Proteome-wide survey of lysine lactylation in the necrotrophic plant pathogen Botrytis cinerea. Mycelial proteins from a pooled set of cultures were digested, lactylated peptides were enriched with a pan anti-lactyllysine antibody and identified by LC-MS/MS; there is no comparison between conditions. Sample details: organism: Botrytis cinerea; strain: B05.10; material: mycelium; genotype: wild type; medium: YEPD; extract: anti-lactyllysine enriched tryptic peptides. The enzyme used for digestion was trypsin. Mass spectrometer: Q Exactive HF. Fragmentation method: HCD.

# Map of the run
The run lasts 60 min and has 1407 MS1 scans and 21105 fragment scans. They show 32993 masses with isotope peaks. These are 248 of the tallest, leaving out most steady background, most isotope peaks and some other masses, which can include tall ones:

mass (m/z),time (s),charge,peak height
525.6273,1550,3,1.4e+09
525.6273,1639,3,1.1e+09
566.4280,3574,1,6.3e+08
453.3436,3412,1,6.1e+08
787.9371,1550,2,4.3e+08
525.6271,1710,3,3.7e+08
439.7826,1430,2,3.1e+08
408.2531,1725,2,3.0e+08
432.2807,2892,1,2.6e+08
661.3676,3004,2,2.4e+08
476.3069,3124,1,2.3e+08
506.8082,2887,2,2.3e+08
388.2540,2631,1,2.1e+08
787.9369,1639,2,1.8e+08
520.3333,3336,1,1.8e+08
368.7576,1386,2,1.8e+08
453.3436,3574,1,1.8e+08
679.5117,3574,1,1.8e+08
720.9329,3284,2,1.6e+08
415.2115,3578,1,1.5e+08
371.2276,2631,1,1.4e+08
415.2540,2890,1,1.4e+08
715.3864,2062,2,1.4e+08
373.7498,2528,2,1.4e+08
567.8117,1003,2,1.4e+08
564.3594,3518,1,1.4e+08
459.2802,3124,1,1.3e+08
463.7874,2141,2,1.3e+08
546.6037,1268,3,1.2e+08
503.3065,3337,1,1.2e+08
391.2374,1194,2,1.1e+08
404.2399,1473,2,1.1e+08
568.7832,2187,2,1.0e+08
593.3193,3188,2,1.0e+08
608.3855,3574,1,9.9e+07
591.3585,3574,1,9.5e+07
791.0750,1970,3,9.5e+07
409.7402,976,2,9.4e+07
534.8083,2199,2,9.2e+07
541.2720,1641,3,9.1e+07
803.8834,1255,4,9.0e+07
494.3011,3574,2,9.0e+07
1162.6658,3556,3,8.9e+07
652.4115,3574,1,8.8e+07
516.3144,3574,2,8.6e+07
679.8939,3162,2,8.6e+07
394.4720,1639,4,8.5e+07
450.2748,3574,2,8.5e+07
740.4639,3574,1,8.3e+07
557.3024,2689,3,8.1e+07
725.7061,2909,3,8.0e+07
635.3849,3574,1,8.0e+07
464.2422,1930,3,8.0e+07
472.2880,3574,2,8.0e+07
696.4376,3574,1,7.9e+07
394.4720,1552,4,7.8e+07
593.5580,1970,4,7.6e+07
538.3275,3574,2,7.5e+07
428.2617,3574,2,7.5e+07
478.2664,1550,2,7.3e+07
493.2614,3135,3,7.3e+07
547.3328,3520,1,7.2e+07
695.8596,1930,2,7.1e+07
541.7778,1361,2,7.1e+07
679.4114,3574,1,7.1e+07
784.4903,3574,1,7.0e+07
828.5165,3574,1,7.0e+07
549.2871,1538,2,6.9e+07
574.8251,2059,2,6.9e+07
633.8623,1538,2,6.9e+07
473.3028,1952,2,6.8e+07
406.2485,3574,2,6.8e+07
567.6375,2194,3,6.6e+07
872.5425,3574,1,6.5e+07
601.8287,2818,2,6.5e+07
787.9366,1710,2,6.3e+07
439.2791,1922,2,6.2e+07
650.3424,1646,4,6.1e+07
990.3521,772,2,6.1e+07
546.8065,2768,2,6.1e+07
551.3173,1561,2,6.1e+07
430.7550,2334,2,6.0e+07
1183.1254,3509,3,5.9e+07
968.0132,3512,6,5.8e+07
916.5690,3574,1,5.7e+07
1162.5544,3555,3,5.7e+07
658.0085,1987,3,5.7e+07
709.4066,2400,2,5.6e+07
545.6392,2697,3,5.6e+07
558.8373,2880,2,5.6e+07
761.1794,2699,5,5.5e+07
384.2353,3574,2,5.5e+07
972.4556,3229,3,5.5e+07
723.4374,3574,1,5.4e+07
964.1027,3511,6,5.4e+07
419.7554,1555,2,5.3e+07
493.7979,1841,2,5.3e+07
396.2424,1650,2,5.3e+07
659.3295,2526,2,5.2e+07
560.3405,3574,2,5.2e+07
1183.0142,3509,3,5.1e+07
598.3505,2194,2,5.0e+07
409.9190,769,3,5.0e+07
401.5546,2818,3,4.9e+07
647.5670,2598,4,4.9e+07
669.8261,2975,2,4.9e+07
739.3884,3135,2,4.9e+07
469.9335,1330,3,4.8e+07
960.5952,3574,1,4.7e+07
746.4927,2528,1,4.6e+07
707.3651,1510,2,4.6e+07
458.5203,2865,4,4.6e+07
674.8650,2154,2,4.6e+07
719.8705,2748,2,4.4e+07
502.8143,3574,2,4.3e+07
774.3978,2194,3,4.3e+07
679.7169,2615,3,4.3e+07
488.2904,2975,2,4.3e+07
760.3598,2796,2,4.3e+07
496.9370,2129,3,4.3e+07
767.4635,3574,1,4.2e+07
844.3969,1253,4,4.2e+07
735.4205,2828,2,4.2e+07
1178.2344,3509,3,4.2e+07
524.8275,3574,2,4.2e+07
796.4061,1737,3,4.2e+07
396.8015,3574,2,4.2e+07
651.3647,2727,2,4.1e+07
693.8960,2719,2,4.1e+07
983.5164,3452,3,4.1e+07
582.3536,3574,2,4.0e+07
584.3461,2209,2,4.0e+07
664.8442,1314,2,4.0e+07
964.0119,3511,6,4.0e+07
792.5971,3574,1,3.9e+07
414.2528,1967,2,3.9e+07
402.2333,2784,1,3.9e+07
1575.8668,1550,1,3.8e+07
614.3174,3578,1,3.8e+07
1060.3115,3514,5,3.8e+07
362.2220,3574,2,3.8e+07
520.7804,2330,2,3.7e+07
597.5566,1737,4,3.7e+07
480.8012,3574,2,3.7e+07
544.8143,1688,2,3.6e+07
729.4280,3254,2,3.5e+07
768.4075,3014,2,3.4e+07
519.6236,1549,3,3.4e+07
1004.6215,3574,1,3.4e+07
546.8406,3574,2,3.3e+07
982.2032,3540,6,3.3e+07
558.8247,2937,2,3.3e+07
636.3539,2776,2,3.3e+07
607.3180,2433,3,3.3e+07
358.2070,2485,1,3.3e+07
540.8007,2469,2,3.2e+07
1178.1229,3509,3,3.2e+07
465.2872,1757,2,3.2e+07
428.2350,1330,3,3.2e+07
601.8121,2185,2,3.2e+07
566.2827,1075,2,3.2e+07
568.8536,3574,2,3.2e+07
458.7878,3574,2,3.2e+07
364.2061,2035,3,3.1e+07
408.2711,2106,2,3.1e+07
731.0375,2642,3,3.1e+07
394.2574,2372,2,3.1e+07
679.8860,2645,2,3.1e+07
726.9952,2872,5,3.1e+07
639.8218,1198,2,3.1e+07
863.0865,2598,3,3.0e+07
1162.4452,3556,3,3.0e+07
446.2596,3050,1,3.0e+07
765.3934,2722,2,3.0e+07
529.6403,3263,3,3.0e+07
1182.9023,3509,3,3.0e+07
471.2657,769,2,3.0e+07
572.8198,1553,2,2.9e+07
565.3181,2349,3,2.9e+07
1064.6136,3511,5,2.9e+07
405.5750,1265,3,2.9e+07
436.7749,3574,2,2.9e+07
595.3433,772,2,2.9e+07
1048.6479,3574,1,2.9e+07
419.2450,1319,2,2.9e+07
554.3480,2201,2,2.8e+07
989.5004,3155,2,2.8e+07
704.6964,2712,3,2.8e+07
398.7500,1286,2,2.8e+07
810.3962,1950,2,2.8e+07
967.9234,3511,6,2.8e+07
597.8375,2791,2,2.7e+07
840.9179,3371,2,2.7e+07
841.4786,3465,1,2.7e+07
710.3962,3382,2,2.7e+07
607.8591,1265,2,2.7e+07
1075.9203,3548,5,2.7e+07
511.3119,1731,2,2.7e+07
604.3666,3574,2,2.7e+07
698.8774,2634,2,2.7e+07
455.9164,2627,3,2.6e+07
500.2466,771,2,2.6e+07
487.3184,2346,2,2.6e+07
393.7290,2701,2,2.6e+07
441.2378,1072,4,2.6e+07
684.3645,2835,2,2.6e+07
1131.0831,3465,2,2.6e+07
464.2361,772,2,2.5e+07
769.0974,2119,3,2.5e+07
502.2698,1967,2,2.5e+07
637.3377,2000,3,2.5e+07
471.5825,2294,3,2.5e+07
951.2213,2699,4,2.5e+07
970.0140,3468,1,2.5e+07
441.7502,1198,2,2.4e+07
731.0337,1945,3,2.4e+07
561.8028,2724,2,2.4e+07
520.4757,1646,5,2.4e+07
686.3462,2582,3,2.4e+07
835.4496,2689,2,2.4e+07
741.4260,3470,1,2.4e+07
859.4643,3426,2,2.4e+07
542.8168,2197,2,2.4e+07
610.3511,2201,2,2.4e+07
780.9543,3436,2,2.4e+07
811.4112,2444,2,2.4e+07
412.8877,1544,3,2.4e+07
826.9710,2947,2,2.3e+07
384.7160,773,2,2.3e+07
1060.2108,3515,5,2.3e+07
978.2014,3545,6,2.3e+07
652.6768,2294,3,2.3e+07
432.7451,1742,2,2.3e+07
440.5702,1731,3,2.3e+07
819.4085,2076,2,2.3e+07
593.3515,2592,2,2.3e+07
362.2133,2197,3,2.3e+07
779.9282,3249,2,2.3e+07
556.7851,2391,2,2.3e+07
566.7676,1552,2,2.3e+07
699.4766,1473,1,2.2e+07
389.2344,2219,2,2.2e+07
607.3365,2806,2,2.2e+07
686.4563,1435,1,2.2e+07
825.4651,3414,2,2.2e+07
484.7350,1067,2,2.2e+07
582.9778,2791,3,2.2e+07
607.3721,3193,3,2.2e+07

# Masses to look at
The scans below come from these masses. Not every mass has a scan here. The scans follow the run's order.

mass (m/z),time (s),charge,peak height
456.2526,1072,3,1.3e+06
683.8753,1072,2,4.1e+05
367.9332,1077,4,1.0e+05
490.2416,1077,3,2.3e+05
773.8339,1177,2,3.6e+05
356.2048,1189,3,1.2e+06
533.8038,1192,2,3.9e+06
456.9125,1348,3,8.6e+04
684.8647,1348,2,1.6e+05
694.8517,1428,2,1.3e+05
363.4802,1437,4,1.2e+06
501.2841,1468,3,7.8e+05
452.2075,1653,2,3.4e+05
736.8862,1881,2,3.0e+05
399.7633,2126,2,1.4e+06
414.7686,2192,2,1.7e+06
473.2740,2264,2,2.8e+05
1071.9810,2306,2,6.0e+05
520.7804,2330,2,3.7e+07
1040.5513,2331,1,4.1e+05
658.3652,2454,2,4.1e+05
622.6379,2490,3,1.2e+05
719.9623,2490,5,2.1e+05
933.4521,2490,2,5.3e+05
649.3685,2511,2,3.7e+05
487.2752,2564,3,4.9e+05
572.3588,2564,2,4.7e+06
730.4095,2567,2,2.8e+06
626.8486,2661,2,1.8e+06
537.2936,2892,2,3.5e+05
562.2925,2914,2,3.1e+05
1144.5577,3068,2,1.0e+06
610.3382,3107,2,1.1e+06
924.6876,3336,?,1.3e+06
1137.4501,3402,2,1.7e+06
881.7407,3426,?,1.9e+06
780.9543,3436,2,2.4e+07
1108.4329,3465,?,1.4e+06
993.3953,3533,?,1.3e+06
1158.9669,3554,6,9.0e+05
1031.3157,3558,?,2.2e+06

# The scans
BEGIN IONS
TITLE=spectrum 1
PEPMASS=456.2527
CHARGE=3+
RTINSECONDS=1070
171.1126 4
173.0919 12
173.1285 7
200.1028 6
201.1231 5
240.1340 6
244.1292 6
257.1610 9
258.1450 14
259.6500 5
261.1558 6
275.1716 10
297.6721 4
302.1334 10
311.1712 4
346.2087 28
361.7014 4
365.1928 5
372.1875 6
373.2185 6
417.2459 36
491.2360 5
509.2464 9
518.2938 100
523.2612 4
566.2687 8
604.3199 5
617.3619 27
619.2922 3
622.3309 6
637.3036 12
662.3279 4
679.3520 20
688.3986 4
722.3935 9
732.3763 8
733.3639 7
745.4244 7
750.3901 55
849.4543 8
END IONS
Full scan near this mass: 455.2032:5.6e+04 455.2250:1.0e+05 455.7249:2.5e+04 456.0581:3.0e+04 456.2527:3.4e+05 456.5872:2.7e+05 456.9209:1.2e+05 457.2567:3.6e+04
Candidates:
1. LNHGSLGAVTAAQK (prob. 99%)
Annotated peaks: internal LG = 171.11, internal TA = 173.09, internal SL-CO = 173.13, internal AQ = 200.10, internal SL = 201.12, internal TAA = 244.13, y2-H2O = 257.16, y2-NH3 = 258.15, y5^2+ = 259.65, y2 = 275.17, y3 = 346.21, b3 = 365.19, internal TAAQ = 372.19, y4 = 417.25, b5-H2O = 491.24, b5 = 509.25, y5 = 518.29, b6-H2O = 604.32, y6 = 617.36, b6 = 622.33, b7-NH3 = 662.33, b7 = 679.35, y7 = 688.40, a8 = 722.39, b8-H2O = 732.38, b8-NH3 = 733.36, y8 = 745.42, b8 = 750.39, b9 = 849.45

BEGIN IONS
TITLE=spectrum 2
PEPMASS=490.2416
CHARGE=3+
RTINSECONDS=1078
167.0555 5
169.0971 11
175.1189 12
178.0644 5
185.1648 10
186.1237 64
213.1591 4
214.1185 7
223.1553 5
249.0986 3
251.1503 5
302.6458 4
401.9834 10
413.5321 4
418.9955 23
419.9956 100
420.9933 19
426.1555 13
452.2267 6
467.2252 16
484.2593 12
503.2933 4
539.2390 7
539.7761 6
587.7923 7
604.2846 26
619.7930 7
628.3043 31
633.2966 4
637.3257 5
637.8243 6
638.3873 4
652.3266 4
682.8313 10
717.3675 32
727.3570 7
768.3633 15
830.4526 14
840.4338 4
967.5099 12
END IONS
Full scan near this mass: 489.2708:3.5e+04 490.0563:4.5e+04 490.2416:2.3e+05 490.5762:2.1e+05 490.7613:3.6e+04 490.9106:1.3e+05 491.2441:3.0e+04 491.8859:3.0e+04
Candidates:
1. NVC(+57.02)QHIIHYER (prob. 99%)
Annotated peaks: y1 = 175.12, a2 = 186.12, b2 = 214.12, internal HI-CO = 223.16, internal HI = 251.15, y4^2+ = 302.65, internal C(+57.02)QH = 426.16, y10^3+ = 452.23, y3 = 467.23, y7^2+ = 484.26, internal C(+57.02)QHI = 539.24, y8-NH3^2+ = 539.78, y4 = 604.28, y9-NH3^2+ = 619.79, y9^2+ = 628.30, y5 = 717.37, y6 = 830.45, y7 = 967.51

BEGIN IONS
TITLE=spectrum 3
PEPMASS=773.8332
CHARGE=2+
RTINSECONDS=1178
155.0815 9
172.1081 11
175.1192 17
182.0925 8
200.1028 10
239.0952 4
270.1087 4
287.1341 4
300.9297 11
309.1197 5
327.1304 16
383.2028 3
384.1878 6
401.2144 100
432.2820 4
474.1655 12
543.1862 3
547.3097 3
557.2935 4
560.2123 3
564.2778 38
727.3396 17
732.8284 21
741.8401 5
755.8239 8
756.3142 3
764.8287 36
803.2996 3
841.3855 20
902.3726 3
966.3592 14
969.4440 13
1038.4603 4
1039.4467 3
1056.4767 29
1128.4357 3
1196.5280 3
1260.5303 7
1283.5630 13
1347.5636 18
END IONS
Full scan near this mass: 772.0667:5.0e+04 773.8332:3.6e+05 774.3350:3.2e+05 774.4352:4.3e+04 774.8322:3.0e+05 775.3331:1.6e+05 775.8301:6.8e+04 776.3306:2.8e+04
Candidates:
1. QASGM(+15.99)SQNYYPER (prob. 99%)
Annotated peaks: a2 = 172.11, y1 = 175.12, b2-H2O = 182.09, b2 = 200.10, b3-NH3 = 270.11, b3 = 287.13, b4-NH3 = 327.13, y3-H2O = 383.20, y3-NH3 = 384.19, y3 = 401.21, b5-NH3 = 474.17, b6-H2O = 560.21, y4 = 564.28, y5 = 727.34, precursor-H2O^2+ = 764.83, b8-NH3 = 803.30, y6 = 841.39, b9-NH3 = 966.36, y7 = 969.44, y8-H2O = 1038.46, y8-NH3 = 1039.45, y8 = 1056.48, b10-H2O = 1128.44, y10-CH4SO = 1196.53, y10 = 1260.53, y11-CH4SO = 1283.56, y11 = 1347.56

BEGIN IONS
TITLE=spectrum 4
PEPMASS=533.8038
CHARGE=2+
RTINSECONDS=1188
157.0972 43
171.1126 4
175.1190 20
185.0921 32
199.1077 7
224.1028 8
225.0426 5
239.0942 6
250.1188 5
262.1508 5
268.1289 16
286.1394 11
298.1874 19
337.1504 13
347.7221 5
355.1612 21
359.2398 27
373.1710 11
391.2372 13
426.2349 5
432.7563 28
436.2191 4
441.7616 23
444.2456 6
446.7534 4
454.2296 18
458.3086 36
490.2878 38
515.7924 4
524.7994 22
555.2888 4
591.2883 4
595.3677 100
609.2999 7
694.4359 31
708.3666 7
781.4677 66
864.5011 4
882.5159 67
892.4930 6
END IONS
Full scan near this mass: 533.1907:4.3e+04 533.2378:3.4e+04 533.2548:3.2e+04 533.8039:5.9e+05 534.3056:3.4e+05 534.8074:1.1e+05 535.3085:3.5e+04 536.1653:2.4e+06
Candidates:
1. SPTSVHVALR (prob. 99%)
Annotated peaks: a2 = 157.10, internal VA = 171.11, y1 = 175.12, b2 = 185.09, internal PT = 199.11, b3-H2O = 268.13, b3 = 286.14, y5^2+ = 298.19, y6^2+ = 347.72, b4-H2O = 355.16, y3 = 359.24, b4 = 373.17, y7^2+ = 391.24, y8-H2O^2+ = 432.76, y8^2+ = 441.76, b5-H2O = 454.23, y4 = 458.31, y9^2+ = 490.29, precursor-H2O^2+ = 524.80, b6-H2O = 591.29, y5 = 595.37, b6 = 609.30, y6 = 694.44, b7 = 708.37, y7 = 781.47, y8-H2O = 864.50, y8 = 882.52, b9 = 892.49

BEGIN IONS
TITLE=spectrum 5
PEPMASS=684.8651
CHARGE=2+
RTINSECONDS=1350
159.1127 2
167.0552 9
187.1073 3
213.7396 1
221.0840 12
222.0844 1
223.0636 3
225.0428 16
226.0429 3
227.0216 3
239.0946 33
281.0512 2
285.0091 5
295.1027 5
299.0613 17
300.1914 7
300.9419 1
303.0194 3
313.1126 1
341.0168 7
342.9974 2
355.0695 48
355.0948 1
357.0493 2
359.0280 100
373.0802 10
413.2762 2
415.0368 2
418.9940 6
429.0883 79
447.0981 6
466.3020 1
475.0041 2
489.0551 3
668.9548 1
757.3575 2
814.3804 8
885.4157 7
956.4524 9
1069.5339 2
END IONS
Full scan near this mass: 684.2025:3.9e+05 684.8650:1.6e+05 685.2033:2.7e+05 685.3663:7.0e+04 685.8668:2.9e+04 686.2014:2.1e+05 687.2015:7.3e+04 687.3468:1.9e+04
Candidates:
1. SVLLAAGSTDAHAR (prob. 90%)
Annotated peaks: a2 = 159.11, b2 = 187.11, b3 = 300.19, b4 = 413.28, b5-H2O = 466.30, y7 = 757.36, y8 = 814.38, y9 = 885.42, y10 = 956.45, y11 = 1069.53

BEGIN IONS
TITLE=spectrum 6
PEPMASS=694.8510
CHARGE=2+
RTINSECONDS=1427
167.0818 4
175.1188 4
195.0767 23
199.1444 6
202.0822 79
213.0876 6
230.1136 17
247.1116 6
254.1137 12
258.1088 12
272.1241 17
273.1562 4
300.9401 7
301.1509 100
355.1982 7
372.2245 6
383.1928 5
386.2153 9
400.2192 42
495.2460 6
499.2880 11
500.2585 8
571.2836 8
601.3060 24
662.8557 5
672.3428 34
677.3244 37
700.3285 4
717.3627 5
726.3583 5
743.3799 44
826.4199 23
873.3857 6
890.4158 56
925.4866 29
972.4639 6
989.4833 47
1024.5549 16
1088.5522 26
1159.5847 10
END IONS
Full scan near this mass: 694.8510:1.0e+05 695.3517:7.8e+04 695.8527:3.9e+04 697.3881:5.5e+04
Candidates:
1. SNVVVM(+15.99)AATNRPN (prob. 99%)
Annotated peaks: internal VV = 199.14, b2 = 202.08, y2-NH3 = 213.09, y2 = 230.11, internal VM(+15.99) = 247.11, a3 = 273.16, b3 = 301.15, a4 = 372.22, b4-NH3 = 383.19, y3 = 386.22, b4 = 400.22, y9^2+ = 495.25, b5 = 499.29, y4 = 500.26, y5 = 601.31, precursor-CH4SO^2+ = 662.86, y6 = 672.34, b7-NH3 = 700.33, b7 = 717.36, y7-NH3 = 726.36, y7 = 743.38, y8-CH4SO = 826.42, y8-NH3 = 873.39, y8 = 890.42, y9-CH4SO = 925.49, y9-NH3 = 972.46, y9 = 989.48, y10-CH4SO = 1024.55, y10 = 1088.55, b11 = 1159.58

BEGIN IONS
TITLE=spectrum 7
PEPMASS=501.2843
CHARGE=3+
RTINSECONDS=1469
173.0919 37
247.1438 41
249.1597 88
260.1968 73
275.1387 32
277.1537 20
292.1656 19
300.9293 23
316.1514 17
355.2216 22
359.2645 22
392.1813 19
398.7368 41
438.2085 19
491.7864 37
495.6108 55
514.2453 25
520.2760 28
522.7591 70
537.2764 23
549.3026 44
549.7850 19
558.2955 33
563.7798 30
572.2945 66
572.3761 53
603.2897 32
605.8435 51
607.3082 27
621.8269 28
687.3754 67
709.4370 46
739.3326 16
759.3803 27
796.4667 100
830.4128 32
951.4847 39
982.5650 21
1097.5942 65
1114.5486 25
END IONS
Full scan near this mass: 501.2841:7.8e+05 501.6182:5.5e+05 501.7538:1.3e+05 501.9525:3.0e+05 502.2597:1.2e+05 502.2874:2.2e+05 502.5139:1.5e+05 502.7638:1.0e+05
Candidates:
1. KYIDSVSHNVVIK (prob. 99%)
Annotated peaks: internal YI-CO = 249.16, y2 = 260.20, b2-NH3 = 275.14, internal YI = 277.15, b2 = 292.17, internal IDS = 316.15, y6^2+ = 355.22, y3 = 359.26, internal YID = 392.18, y7^2+ = 398.74, internal VSHN = 438.21, y9^2+ = 491.79, precursor-NH3^3+ = 495.61, b9-NH3^2+ = 514.25, b4 = 520.28, b9^2+ = 522.76, y10^2+ = 549.30, b10-NH3^2+ = 563.78, b10^2+ = 572.29, y5 = 572.38, y11^2+ = 605.84, b5 = 607.31, b11^2+ = 621.83, y12^2+ = 687.38, y6 = 709.44, y7 = 796.47, y9 = 982.57, y10 = 1097.59

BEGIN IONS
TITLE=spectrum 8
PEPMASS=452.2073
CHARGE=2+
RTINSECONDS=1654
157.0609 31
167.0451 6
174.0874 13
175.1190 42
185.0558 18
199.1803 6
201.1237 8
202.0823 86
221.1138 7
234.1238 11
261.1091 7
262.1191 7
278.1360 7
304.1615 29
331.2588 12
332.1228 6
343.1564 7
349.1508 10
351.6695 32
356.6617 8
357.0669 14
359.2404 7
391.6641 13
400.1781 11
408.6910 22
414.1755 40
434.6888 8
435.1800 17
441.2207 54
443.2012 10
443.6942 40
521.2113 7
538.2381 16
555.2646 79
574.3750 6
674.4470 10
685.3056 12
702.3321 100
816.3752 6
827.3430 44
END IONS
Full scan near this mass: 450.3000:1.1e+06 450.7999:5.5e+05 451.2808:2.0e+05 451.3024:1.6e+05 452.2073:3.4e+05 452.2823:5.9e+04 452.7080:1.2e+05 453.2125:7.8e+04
Candidates:
1. SNFNHER (prob. 99%)
Annotated peaks: a2 = 174.09, y1 = 175.12, b2-NH3 = 185.06, b2 = 202.08, internal NF-CO = 234.12, internal NF = 262.12, y4^2+ = 278.14, y2 = 304.16, b3-NH3 = 332.12, y5-NH3^2+ = 343.16, b3 = 349.15, y5^2+ = 351.67, y6-NH3^2+ = 400.18, y6^2+ = 408.69, y3 = 441.22, precursor-H2O^2+ = 443.20, precursor-NH3^2+ = 443.69, y4-NH3 = 538.24, y4 = 555.26, y5-NH3 = 685.31, y5 = 702.33, y6 = 816.38

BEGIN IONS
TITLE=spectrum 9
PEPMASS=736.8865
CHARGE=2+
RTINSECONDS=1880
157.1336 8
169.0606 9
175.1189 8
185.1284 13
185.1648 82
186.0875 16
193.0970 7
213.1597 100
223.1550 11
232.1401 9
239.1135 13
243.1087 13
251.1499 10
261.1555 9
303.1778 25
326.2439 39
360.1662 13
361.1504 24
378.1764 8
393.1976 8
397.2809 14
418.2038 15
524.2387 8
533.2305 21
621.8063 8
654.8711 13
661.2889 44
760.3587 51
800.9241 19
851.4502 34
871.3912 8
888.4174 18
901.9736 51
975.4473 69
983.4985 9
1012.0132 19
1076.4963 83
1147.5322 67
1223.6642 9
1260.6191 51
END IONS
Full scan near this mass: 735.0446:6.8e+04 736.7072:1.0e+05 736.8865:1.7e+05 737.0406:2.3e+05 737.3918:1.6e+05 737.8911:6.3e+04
Candidates:
1. VILATSQVQDDAGR (prob. 99%)
Annotated peaks: internal LA-CO = 157.13, y1 = 175.12, internal LA = 185.13, a2 = 185.16, b2 = 213.16, y2 = 232.14, y3 = 303.18, b3 = 326.24, b4 = 397.28, y4 = 418.20, y5 = 533.23, y12-H2O^2+ = 621.81, y6 = 661.29, y7 = 760.36, y8-NH3 = 871.39, y8 = 888.42, y9 = 975.45, y10 = 1076.50, y11 = 1147.53, y12 = 1260.62

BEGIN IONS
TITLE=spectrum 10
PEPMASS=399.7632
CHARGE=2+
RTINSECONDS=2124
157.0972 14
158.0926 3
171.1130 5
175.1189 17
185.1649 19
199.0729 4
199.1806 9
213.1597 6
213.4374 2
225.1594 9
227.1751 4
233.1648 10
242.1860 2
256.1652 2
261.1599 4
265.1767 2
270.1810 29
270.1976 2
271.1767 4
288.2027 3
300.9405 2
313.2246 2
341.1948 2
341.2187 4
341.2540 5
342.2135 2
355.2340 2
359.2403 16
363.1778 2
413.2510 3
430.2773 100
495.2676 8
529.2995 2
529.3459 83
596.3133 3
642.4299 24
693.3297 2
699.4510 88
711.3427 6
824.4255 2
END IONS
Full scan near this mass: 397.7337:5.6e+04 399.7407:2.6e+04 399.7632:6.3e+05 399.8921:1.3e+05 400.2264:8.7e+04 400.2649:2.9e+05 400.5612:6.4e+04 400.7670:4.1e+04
Candidates:
1. VGLVAALR (prob. 99%)
Annotated peaks: b2 = 157.10, y1-NH3 = 158.09, internal GL = 171.11, y1 = 175.12, internal LV-CO = 185.16, internal LV = 213.16, a3 = 242.19, internal AAL = 256.17, y5^2+ = 265.18, b3 = 270.18, y2-NH3 = 271.18, y2 = 288.20, internal GLVA = 341.22, y3-NH3 = 342.21, internal LVAA = 355.23, y3 = 359.24, y4-NH3 = 413.25, y4 = 430.28, y5 = 529.35, y6 = 642.43, y7 = 699.45

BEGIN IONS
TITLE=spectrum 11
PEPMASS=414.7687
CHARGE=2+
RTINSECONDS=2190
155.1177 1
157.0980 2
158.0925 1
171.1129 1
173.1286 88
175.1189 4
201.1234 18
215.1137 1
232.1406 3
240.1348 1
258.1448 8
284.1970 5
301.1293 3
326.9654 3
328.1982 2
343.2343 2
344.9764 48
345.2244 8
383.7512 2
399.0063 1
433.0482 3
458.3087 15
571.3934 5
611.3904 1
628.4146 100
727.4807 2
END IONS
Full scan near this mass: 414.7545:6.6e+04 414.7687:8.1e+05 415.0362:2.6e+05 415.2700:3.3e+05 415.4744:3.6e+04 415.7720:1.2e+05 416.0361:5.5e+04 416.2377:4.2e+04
Candidates:
1. TVGLIIGR (prob. 99%)
Annotated peaks: internal VG = 157.10, y1-NH3 = 158.09, internal GL = 171.11, a2 = 173.13, y1 = 175.12, b2 = 201.12, y2-NH3 = 215.11, y2 = 232.14, b3-H2O = 240.13, b3 = 258.14, internal GLI = 284.20, y3-NH3 = 328.20, y3 = 345.22, y4 = 458.31, y5 = 571.39, y6-NH3 = 611.39, y6 = 628.41, y7 = 727.48

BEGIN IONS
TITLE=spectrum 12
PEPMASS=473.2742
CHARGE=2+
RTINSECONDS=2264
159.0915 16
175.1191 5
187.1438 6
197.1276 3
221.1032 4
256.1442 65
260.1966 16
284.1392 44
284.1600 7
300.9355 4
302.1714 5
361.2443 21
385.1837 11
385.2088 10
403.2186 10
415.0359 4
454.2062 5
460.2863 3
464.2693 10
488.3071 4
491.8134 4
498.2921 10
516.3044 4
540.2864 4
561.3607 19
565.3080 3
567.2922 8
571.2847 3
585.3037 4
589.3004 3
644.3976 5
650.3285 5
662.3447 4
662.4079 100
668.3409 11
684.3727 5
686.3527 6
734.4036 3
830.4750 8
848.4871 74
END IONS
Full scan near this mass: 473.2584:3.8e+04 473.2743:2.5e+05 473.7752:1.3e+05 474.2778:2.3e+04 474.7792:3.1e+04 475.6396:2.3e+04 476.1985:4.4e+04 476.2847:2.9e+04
Candidates:
1. PWTSITIK (prob. 99%)
Annotated peaks: W immonium = 159.09, a2 = 256.14, y2 = 260.20, b2 = 284.14, internal TSI-H2O = 284.16, internal TSI = 302.17, y3 = 361.24, b3 = 385.18, internal TSIT = 403.22, b4-H2O = 454.21, precursor-H2O^2+ = 464.27, y5 = 561.36, b5-H2O = 567.29, b5 = 585.30, y6-H2O = 644.40, y6 = 662.41, b6-H2O = 668.34, b6 = 686.35, y7-H2O = 830.48, y7 = 848.49

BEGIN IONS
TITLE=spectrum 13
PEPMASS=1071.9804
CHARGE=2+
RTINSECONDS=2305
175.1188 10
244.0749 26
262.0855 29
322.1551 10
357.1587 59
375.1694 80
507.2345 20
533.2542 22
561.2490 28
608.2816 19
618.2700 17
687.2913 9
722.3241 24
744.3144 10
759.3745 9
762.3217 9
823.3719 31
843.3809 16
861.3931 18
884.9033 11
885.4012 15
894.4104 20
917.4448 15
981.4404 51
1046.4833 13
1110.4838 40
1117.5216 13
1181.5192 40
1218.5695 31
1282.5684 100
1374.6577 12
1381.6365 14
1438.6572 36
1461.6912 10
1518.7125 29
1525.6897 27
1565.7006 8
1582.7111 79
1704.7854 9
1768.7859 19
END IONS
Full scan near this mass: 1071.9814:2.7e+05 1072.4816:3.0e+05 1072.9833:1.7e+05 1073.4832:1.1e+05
Candidates:
1. C(+57.02)TLWGSGVTAESATNTGQM(+15.99)R (prob. 99%)
Annotated peaks: y1 = 175.12, b2-H2O = 244.07, b2 = 262.09, y2 = 322.16, b3-H2O = 357.16, b3 = 375.17, y4 = 507.23, a4 = 533.25, b4 = 561.25, y5 = 608.28, b5 = 618.27, b6-H2O = 687.29, y6 = 722.32, b7-H2O = 744.31, y7-CH4SO = 759.37, b7 = 762.32, y7 = 823.37, b8-H2O = 843.38, b8 = 861.39, y17^2+ = 884.90, y17^2+ M+1 = 885.40, y8 = 894.41, y9-CH4SO = 917.44, y9 = 981.44, y10-CH4SO = 1046.48, y10 = 1110.48, y11-CH4SO = 1117.52, y11 = 1181.52, y12-CH4SO = 1218.57, y12 = 1282.57, y14-CH4SO = 1374.66, y13 = 1381.64, y14 = 1438.66, y15-CH4SO = 1461.69, y16-CH4SO = 1518.71, y15 = 1525.69, y16 = 1582.71, y17-CH4SO = 1704.79, y17 = 1768.79

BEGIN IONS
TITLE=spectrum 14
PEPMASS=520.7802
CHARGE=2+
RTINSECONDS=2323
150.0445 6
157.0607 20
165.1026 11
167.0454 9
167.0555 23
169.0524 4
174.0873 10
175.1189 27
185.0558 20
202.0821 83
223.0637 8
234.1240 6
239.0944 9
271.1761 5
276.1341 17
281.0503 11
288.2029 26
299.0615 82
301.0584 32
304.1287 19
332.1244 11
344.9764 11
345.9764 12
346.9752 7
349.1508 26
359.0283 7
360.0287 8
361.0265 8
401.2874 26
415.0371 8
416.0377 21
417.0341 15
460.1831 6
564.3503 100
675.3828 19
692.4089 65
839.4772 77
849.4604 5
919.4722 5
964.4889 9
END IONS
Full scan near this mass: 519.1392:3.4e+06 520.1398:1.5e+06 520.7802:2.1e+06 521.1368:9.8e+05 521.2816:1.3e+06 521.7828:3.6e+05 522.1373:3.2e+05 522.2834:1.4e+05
Candidates:
1. SNFQYILR (prob. 99%)
Annotated peaks: a2 = 174.09, y1 = 175.12, b2-NH3 = 185.06, b2 = 202.08, y2-NH3 = 271.18, internal FQ = 276.13, y2 = 288.20, b3-NH3 = 332.12, b3 = 349.15, y3 = 401.29, b4-NH3 = 460.18, y4 = 564.35, y5-NH3 = 675.38, y5 = 692.41, y6 = 839.48

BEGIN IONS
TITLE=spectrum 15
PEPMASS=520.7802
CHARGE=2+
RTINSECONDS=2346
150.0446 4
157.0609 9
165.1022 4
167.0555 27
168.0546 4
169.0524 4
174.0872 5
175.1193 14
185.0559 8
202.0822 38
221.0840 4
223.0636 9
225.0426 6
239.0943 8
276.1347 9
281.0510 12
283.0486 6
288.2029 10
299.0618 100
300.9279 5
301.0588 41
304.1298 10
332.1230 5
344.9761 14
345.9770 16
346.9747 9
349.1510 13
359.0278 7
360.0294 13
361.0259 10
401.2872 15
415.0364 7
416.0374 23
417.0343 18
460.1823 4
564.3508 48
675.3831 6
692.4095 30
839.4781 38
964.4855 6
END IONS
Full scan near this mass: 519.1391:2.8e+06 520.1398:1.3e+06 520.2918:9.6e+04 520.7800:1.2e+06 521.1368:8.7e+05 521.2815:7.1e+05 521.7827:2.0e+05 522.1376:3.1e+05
Same precursor as scan 14 and at about the same time. Recurring here: scan 14's b2, b3, y1, y2, y3, y4, y5 and y6.
Candidates:
1. SNFQYILR (prob. 99%)
Annotated peaks: a2 = 174.09, y1 = 175.12, b2-NH3 = 185.06, b2 = 202.08, y2 = 288.20, b3-NH3 = 332.12, b3 = 349.15, y3 = 401.29, b4-NH3 = 460.18, y4 = 564.35, y5-NH3 = 675.38, y5 = 692.41, y6 = 839.48

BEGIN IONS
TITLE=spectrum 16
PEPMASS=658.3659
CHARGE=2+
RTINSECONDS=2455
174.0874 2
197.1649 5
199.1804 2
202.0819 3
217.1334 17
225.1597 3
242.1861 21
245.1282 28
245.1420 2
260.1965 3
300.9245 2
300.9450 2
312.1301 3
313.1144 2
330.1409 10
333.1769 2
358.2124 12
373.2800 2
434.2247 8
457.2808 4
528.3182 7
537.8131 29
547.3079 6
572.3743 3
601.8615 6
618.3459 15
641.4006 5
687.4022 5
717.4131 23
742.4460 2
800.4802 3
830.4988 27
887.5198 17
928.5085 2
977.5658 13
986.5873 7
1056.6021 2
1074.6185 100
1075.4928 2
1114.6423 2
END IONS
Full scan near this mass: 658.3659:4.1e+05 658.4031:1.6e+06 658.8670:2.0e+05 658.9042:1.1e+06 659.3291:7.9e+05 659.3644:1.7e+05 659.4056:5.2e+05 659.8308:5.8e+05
Candidates:
1. NSQVSLDAQLLK (prob. 99%)
Annotated peaks: a2 = 174.09, b2 = 202.08, y2-H2O = 242.19, y2 = 260.20, b3-H2O = 312.13, b3-NH3 = 313.11, b3 = 330.14, y3 = 373.28, y5 = 572.37, y6 = 687.40, y7 = 800.48, y8 = 887.52, y9 = 986.59, y10 = 1114.64

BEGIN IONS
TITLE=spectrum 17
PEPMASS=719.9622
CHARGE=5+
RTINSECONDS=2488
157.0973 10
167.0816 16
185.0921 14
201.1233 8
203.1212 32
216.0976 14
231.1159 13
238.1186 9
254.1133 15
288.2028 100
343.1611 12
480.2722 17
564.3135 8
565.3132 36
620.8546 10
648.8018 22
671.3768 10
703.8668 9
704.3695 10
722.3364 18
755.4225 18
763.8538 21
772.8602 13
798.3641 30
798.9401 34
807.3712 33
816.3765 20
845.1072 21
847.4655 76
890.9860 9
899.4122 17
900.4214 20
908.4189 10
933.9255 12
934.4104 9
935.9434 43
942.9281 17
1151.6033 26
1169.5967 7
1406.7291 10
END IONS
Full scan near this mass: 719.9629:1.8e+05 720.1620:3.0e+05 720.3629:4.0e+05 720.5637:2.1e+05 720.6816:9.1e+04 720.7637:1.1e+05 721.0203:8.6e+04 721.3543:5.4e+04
Candidates:
1. DINVHASTSHYAFTSPSSPSAPTLVVDRPTGDIR (prob. 90%)
Annotated peaks: internal SP-CO = 157.10, internal SP-H2O = 167.08, internal SP = 185.09, a2 = 201.12, y2 = 288.20, b3 = 343.16, y13^3+ = 480.27, y10^2+ = 564.31, y16^3+ = 565.31, y11^2+ = 620.85, b12^2+ = 648.80, y12^2+ = 671.38, b13^2+ = 722.34, y14^2+ = 755.42, b14-H2O^2+ = 763.85, b14^2+ = 772.86, y15^2+ = 798.94, b15-H2O^2+ = 807.37, b15^2+ = 816.38, y16^2+ = 847.47, y17^2+ = 890.99, b17-H2O^2+ = 899.41, b17^2+ = 908.42, b18-H2O^2+ = 942.93

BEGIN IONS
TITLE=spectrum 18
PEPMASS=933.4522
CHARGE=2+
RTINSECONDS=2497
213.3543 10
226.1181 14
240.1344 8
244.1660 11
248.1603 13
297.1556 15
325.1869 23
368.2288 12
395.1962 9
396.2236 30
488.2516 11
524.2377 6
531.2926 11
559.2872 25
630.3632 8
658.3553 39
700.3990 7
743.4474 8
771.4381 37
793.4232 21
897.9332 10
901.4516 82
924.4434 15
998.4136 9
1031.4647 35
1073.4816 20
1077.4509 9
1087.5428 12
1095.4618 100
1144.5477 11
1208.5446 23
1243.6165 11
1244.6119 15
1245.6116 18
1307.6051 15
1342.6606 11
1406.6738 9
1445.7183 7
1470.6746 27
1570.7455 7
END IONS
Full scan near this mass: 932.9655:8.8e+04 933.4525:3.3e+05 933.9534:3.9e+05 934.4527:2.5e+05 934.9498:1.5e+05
Candidates:
1. APQVYVLPPPEEEM(+15.99)TK with a sodium ion in place of a proton (+21.982 Da); the site is not settled (prob. 90%)
Annotated peaks: internal PQ = 226.12, y2 = 248.16, b3 = 297.16, internal PQV = 325.19, a4 = 368.23, y3 = 395.20, b4 = 396.22, internal PQVY = 488.25, y4 = 524.24, a5 = 531.29, b5 = 559.29, a6 = 630.36, b6 = 658.36, internal PQVYVL = 700.40, a7 = 743.45, b7 = 771.44, y15^2+ = 897.93, precursor-CH4SO^2+ = 901.45, precursor-H2O^2+ = 924.44, y8 = 998.41, y9-CH4SO = 1031.46, y9-H2O = 1077.45, y9 = 1095.46, y10-CH4SO = 1144.55, y10 = 1208.54, y11-CH4SO = 1243.62, y11-CH4SO M+1 = 1244.61, y11-CH4SO M+2 = 1245.61, y11 = 1307.61, b12 = 1342.66, y12-CH4SO = 1406.67, y12 = 1470.67

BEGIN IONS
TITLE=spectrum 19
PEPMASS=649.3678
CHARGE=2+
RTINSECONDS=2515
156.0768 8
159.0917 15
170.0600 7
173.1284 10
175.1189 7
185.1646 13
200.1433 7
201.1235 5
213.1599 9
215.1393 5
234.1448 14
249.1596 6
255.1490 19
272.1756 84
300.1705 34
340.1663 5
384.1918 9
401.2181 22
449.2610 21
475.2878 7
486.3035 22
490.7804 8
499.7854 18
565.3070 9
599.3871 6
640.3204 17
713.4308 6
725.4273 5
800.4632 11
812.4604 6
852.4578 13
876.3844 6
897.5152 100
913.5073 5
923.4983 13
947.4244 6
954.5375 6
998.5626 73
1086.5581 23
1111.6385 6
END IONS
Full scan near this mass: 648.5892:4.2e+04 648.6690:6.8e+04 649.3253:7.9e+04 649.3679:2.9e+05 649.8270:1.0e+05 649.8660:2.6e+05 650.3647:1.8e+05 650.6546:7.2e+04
Candidates:
1. WITPSNLPK(+86.04)R (prob. 85%)
Annotated peaks: W immonium = 159.09, y1 = 175.12, internal IT = 215.14, a2 = 272.18, b2 = 300.17, b3 = 401.22, y7^2+ = 449.26, y3 = 486.30, y8-H2O^2+ = 490.78, y8^2+ = 499.79, y4 = 599.39, y5 = 713.43, y6 = 800.46, y7 = 897.52, y8 = 998.56, y9 = 1111.64

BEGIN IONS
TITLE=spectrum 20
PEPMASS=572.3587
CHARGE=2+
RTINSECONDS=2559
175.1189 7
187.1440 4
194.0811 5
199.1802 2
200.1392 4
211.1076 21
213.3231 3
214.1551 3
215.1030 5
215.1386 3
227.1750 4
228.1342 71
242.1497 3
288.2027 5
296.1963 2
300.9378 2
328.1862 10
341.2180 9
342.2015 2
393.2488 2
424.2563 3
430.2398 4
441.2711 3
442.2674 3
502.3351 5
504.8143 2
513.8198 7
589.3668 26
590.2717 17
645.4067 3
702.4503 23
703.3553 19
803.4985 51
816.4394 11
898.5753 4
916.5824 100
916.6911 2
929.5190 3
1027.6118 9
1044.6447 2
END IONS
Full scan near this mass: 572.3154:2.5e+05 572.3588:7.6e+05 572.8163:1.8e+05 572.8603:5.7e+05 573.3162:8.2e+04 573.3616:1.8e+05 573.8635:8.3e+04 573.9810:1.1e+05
Candidates:
1. VQLTLSK(+86.04)IR (prob. 90%)
Annotated peaks: y1 = 175.12, internal LT-CO = 187.14, a2 = 200.14, b2-NH3 = 211.11, internal QL-CO = 214.16, internal LT = 215.14, b2 = 228.13, internal QL = 242.15, y2 = 288.20, b3 = 341.22, y6-H2O^2+ = 393.25, b4-H2O = 424.26, b4 = 442.27, y3 = 502.34, y8-H2O^2+ = 513.82, y4 = 589.37, y5 = 702.45, y6 = 803.50, y7-H2O = 898.58, y7 = 916.58, y8-NH3 = 1027.61, y8 = 1044.64

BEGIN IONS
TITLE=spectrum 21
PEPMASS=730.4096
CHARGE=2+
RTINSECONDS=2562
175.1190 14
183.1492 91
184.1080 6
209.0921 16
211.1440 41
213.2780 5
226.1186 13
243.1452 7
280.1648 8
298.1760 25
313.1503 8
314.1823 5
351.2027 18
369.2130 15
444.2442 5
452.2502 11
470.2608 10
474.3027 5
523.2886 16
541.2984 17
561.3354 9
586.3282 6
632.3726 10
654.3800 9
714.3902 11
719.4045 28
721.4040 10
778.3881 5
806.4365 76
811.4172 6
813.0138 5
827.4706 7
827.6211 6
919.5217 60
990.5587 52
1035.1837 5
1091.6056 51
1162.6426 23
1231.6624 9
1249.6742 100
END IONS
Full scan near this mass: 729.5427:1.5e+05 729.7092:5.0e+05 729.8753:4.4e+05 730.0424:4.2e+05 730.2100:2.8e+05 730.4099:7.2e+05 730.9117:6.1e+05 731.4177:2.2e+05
Candidates:
1. PISATALSSASSIVR (prob. 99%)
Annotated peaks: y1 = 175.12, a2 = 183.15, b2 = 211.14, b3-H2O = 280.16, b3 = 298.18, b4-H2O = 351.20, b4 = 369.21, b5-H2O = 452.25, b5 = 470.26, y4 = 474.30, b6-H2O = 523.29, b6 = 541.30, y5 = 561.34, y6 = 632.37, b7 = 654.38, y7 = 719.40, precursor-H2O^2+ = 721.40, y8 = 806.44, y9 = 919.52, y10 = 990.56, y11 = 1091.61, y12 = 1162.64, y13-H2O = 1231.66, y13 = 1249.67

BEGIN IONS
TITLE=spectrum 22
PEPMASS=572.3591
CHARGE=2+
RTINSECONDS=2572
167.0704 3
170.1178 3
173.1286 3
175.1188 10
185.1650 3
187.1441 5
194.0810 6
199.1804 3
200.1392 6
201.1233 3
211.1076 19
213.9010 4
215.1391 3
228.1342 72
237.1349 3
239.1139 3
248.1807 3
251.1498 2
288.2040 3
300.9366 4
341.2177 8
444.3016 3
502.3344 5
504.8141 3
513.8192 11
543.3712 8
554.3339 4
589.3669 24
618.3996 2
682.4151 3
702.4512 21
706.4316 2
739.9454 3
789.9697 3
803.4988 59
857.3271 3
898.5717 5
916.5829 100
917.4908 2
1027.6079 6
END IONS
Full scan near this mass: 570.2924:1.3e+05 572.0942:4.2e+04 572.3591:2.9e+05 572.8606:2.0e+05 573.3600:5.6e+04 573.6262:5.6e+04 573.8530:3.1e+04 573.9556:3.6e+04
Same precursor as scan 20 and at about the same time. Shared peaks include that scan's b3, y1, y2, y3, y4, y5, y6 and y7.
Candidates:
1. VQLTLSK(+86.04)IR (prob. 90%)
Annotated peaks: internal LS-CO = 173.13, y1 = 175.12, internal LT-CO = 187.14, a2 = 200.14, internal LS = 201.12, b2-NH3 = 211.11, internal LT = 215.14, b2 = 228.13, y2 = 288.20, b3 = 341.22, y3 = 502.33, y8-H2O^2+ = 513.82, y4 = 589.37, y5 = 702.45, y6 = 803.50, y7-H2O = 898.57, y7 = 916.58, y8-NH3 = 1027.61

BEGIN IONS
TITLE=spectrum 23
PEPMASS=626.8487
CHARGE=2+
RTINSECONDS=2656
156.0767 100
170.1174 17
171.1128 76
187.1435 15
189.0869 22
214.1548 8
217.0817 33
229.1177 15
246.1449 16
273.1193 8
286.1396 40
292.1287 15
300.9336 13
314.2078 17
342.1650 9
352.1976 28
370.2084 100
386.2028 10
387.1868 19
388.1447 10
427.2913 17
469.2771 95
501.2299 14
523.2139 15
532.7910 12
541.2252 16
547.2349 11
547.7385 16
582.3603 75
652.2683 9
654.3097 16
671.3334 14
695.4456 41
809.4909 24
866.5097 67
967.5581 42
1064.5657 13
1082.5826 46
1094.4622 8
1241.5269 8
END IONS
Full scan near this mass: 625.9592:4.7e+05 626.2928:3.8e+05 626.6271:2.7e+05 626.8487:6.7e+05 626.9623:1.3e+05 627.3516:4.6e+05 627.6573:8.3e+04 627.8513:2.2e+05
Candidates:
1. GLDTGNLIVK(+86.04)H (prob. 90%)
Annotated peaks: y1 = 156.08, b2 = 171.11, internal DT-CO = 189.09, internal DT = 217.08, internal LD = 229.12, internal TGN = 273.12, b3 = 286.14, internal VK(+86.04) = 314.21, y2-H2O = 352.20, y2 = 370.21, internal TGNL = 386.20, b4 = 387.19, internal DTGN = 388.14, internal IVK(+86.04) = 427.29, y3 = 469.28, y9-H2O^2+ = 532.79, b6-NH3 = 541.23, y4 = 582.36, b7-NH3 = 654.31, b7 = 671.33, y5 = 695.45, y6 = 809.49, y7 = 866.51, y8 = 967.56, y9-H2O = 1064.57, y9 = 1082.58

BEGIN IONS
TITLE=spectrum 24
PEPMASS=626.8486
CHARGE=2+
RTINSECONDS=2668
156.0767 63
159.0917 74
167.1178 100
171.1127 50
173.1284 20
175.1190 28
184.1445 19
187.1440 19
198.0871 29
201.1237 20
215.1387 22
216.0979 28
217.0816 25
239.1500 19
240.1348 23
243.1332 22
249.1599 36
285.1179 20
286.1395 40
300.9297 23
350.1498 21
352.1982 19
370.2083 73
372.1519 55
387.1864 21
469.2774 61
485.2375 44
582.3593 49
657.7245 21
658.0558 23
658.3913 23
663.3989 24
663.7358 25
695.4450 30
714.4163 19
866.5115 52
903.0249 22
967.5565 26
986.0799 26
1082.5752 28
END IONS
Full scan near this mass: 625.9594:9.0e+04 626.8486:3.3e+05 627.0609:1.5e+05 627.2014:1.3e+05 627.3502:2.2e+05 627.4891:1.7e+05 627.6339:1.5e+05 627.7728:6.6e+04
The same precursor as scan 23 and at about the same time. Recurring here: scan 23's y1, y2, y3, y4, y5, y7, y8 and y9.
Candidates:
1. GLDTGNLIVK(+86.04)H (prob. 90%)
Annotated peaks: y1 = 156.08, b2 = 171.11, b3 = 286.14, y2-H2O = 352.20, y2 = 370.21, b4 = 387.19, y3 = 469.28, y4 = 582.36, y5 = 695.45, y7 = 866.51, y8 = 967.56, y9 = 1082.58

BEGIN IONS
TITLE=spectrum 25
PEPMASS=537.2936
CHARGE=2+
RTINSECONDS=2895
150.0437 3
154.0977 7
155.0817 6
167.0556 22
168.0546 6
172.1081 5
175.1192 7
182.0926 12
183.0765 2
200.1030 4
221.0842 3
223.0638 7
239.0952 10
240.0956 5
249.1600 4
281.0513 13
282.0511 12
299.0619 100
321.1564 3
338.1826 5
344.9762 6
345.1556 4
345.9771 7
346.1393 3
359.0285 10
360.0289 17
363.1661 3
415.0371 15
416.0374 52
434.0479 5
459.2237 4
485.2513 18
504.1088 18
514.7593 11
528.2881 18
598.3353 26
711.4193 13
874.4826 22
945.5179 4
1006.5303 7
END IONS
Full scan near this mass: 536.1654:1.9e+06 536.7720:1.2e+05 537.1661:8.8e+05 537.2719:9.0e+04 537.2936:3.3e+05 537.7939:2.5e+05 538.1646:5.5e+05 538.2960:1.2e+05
Candidates:
1. QAYLLFYR (prob. 99%)
Annotated peaks: a2 = 172.11, y1 = 175.12, b2-H2O = 182.09, b2-NH3 = 183.08, b2 = 200.10, y2-NH3 = 321.16, y2 = 338.18, b3-H2O = 345.16, b3-NH3 = 346.14, b3 = 363.17, b4-NH3 = 459.22, y3 = 485.25, precursor-H2O^2+ = 528.29, y4 = 598.34, y5 = 711.42, y6 = 874.48, y7 = 945.52

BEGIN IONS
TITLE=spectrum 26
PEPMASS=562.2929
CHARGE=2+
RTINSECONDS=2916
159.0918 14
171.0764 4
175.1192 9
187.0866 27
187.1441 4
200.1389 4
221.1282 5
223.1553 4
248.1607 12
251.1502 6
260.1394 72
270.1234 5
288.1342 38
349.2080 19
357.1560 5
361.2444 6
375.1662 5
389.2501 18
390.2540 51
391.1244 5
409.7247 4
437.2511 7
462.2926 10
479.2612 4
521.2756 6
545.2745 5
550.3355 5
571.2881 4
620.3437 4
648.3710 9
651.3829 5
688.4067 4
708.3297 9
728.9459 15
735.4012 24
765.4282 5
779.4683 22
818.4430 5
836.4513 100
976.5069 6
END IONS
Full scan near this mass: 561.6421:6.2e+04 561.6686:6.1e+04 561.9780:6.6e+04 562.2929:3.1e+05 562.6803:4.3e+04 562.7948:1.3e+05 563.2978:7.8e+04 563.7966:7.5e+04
Candidates:
1. TWTSWLTTK (prob. 99%)
Annotated peaks: W immonium = 159.09, y2 = 248.16, a2 = 260.14, b2-H2O = 270.12, b2 = 288.13, y3 = 349.21, internal WTS-H2O = 357.16, internal WTS = 375.17, y7-H2O^2+ = 409.72, y4 = 462.29, y5 = 648.37, y6 = 735.40, y7-H2O = 818.44, y7 = 836.45

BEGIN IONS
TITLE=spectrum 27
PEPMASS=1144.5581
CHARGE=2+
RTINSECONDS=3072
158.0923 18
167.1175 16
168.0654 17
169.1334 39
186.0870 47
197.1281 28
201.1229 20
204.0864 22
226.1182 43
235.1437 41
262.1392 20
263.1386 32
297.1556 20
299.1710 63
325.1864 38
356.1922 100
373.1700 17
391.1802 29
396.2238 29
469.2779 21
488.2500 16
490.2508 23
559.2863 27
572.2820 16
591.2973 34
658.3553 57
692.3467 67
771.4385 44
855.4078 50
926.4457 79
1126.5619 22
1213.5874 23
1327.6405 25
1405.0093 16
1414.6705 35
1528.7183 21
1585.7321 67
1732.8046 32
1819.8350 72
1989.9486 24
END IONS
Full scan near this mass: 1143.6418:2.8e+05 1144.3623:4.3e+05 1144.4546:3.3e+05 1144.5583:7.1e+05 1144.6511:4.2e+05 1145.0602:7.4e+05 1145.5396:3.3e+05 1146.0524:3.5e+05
Candidates:
1. NAIGISFGNSNSSIAYTTVEDK (prob. 99%)
Annotated peaks: a2 = 158.09, b2 = 186.09, internal IS = 201.12, y2 = 262.14, b3 = 299.17, b4 = 356.19, y3-H2O = 373.17, y3 = 391.18, b5 = 469.28, y4 = 490.25, y5 = 591.30, y6 = 692.35, y7 = 855.41, y8 = 926.45, y10 = 1126.56, y11 = 1213.59, y12 = 1327.64, y13 = 1414.67, y14 = 1528.72, y15 = 1585.73, y16 = 1732.80, y17 = 1819.84, y19 = 1989.95

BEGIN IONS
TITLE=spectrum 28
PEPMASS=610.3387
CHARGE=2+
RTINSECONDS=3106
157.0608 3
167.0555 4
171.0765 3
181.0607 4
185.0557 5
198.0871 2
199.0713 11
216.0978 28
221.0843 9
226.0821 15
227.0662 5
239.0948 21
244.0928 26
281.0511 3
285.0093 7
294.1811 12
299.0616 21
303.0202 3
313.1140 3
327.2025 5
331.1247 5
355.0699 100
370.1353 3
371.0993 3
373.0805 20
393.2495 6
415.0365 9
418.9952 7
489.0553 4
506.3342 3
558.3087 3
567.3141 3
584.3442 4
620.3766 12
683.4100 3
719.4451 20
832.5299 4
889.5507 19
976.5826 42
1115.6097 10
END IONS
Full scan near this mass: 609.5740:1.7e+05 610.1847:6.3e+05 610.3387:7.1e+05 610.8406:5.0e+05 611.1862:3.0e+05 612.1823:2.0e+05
Candidates:
1. NESGLVNLVFK (prob. 99%)
Annotated peaks: a2 = 216.10, b2-H2O = 226.08, b2-NH3 = 227.07, b2 = 244.09, y2 = 294.18, b3-H2O = 313.11, internal LVN = 327.20, b3 = 331.12, b4-H2O = 370.14, y3 = 393.25, y4 = 506.33, y5 = 620.38, y6 = 719.45, y7 = 832.53, y8 = 889.55, y9 = 976.58

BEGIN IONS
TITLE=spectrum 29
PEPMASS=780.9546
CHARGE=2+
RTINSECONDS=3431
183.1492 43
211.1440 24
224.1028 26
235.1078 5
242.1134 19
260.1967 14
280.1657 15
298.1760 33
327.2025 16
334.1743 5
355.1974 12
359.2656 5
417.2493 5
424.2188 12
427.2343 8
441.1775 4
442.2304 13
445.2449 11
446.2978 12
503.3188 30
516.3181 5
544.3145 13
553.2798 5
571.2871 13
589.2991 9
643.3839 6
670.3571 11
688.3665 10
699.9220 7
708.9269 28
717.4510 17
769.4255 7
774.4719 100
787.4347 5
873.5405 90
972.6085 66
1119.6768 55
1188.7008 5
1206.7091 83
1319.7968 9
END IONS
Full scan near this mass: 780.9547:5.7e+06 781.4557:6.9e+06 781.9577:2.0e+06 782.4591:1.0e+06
Candidates:
1. GSPLSFVVGK(+86.04)GSVIK (prob. 90%)
Annotated peaks: internal PL-CO = 183.15, internal PL = 211.14, b3-H2O = 224.10, internal SF = 235.11, b3 = 242.11, y2 = 260.20, internal SPL-H2O = 280.17, internal SPL = 298.18, a4 = 327.20, internal SFV = 334.17, b4 = 355.20, y3 = 359.27, b5-H2O = 424.22, b5 = 442.23, internal PLSF = 445.24, y4 = 446.30, y5 = 503.32, internal PLSFV = 544.31, b6-H2O = 571.29, b6 = 589.30, internal PLSFVV = 643.38, b7-H2O = 670.36, b7 = 688.37, y13-H2O^2+ = 699.92, y13^2+ = 708.93, y6 = 717.45, b8-H2O = 769.43, y7 = 774.47, b8 = 787.43, y8 = 873.54, y9 = 972.61, y10 = 1119.68, y11-H2O = 1188.70, y11 = 1206.71, y12 = 1319.80

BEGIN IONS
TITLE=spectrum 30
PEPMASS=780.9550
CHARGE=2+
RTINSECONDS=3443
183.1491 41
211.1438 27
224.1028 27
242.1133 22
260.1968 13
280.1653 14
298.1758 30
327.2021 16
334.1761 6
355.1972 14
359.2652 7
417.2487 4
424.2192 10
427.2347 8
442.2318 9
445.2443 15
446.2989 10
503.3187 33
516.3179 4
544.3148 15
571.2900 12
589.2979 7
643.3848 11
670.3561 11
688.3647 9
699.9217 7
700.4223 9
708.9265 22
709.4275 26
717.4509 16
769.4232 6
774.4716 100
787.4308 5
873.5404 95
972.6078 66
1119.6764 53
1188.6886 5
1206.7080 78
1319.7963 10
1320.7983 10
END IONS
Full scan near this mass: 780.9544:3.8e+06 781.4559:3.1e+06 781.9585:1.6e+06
Same precursor as scan 29 and at about the same time. Recurring here: that scan's y6, y7, y8, y9, y10, y11, y12 and y13^2+.
Candidates:
1. GSPLSFVVGK(+86.04)GSVIK (prob. 90%)
Annotated peaks: internal PL-CO = 183.15, internal PL = 211.14, b3-H2O = 224.10, b3 = 242.11, y2 = 260.20, internal SPL-H2O = 280.17, internal SPL = 298.18, a4 = 327.20, internal SFV = 334.18, b4 = 355.20, y3 = 359.27, b5-H2O = 424.22, b5 = 442.23, internal PLSF = 445.24, y4 = 446.30, y5 = 503.32, internal PLSFV = 544.31, b6-H2O = 571.29, b6 = 589.30, internal PLSFVV = 643.38, b7-H2O = 670.36, b7 = 688.36, y13-H2O^2+ = 699.92, y6-NH3 = 700.42, y13^2+ = 708.93, y13^2+ M+1 = 709.43, y6 = 717.45, b8-H2O = 769.42, y7 = 774.47, b8 = 787.43, y8 = 873.54, y9 = 972.61, y10 = 1119.68, y11-H2O = 1188.69, y11 = 1206.71, y12 = 1319.80, y12 M+1 = 1320.80

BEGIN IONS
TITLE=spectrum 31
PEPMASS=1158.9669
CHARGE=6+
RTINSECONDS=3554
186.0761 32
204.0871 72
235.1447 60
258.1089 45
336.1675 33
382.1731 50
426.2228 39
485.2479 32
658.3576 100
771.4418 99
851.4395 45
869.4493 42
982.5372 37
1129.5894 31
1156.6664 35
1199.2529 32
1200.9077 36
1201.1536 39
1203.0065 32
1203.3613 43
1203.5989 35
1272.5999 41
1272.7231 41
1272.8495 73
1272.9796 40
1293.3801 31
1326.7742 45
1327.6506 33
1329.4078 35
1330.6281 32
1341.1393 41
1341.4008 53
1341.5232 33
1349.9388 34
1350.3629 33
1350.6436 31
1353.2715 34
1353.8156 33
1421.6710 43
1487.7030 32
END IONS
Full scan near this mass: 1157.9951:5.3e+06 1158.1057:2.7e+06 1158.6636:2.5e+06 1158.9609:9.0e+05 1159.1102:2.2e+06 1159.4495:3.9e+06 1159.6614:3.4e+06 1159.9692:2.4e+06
Candidates: unassigned

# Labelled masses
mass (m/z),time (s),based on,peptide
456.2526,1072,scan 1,LNHGSLGAVTAAQK
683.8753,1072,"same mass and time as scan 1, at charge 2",LNHGSLGAVTAAQK
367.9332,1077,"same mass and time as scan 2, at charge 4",NVC(+57.02)QHIIHYER
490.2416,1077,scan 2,NVC(+57.02)QHIIHYER
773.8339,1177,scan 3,QASGM(+15.99)SQNYYPER
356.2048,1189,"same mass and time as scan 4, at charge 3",SPTSVHVALR
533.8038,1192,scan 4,SPTSVHVALR
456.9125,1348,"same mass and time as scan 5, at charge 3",SVLLAAGSTDAHAR
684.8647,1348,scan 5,SVLLAAGSTDAHAR
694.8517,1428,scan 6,SNVVVM(+15.99)AATNRPN
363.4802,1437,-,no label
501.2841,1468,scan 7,KYIDSVSHNVVIK
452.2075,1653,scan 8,SNFNHER
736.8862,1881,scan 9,VILATSQVQDDAGR
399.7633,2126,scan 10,VGLVAALR
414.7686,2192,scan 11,TVGLIIGR
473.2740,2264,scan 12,PWTSITIK
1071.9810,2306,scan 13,C(+57.02)TLWGSGVTAESATNTGQM(+15.99)R
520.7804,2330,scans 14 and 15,SNFQYILR
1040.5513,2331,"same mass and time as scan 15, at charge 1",SNFQYILR
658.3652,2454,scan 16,NSQVSLDAQLLK
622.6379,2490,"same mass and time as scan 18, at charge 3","APQVYVLPPPEEEM(+15.99)TK and a sodium ion in place of a proton (+21.982 Da), position not fixed by the fragments"
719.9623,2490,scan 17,DINVHASTSHYAFTSPSSPSAPTLVVDRPTGDIR
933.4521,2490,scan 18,APQVYVLPPPEEEM(+15.99)TK + a sodium ion in place of a proton (+21.982 Da) (site open)
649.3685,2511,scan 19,WITPSNLPK(+86.04)R
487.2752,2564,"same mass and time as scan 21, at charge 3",PISATALSSASSIVR
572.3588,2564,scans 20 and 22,VQLTLSK(+86.04)IR
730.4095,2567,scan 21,PISATALSSASSIVR
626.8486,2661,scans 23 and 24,GLDTGNLIVK(+86.04)H
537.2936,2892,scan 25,QAYLLFYR
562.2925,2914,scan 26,TWTSWLTTK
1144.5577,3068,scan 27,NAIGISFGNSNSSIAYTTVEDK
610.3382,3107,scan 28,NESGLVNLVFK
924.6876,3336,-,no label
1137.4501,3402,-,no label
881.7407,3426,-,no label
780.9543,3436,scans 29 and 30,GSPLSFVVGK(+86.04)GSVIK
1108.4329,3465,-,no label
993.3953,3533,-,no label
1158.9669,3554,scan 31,no label
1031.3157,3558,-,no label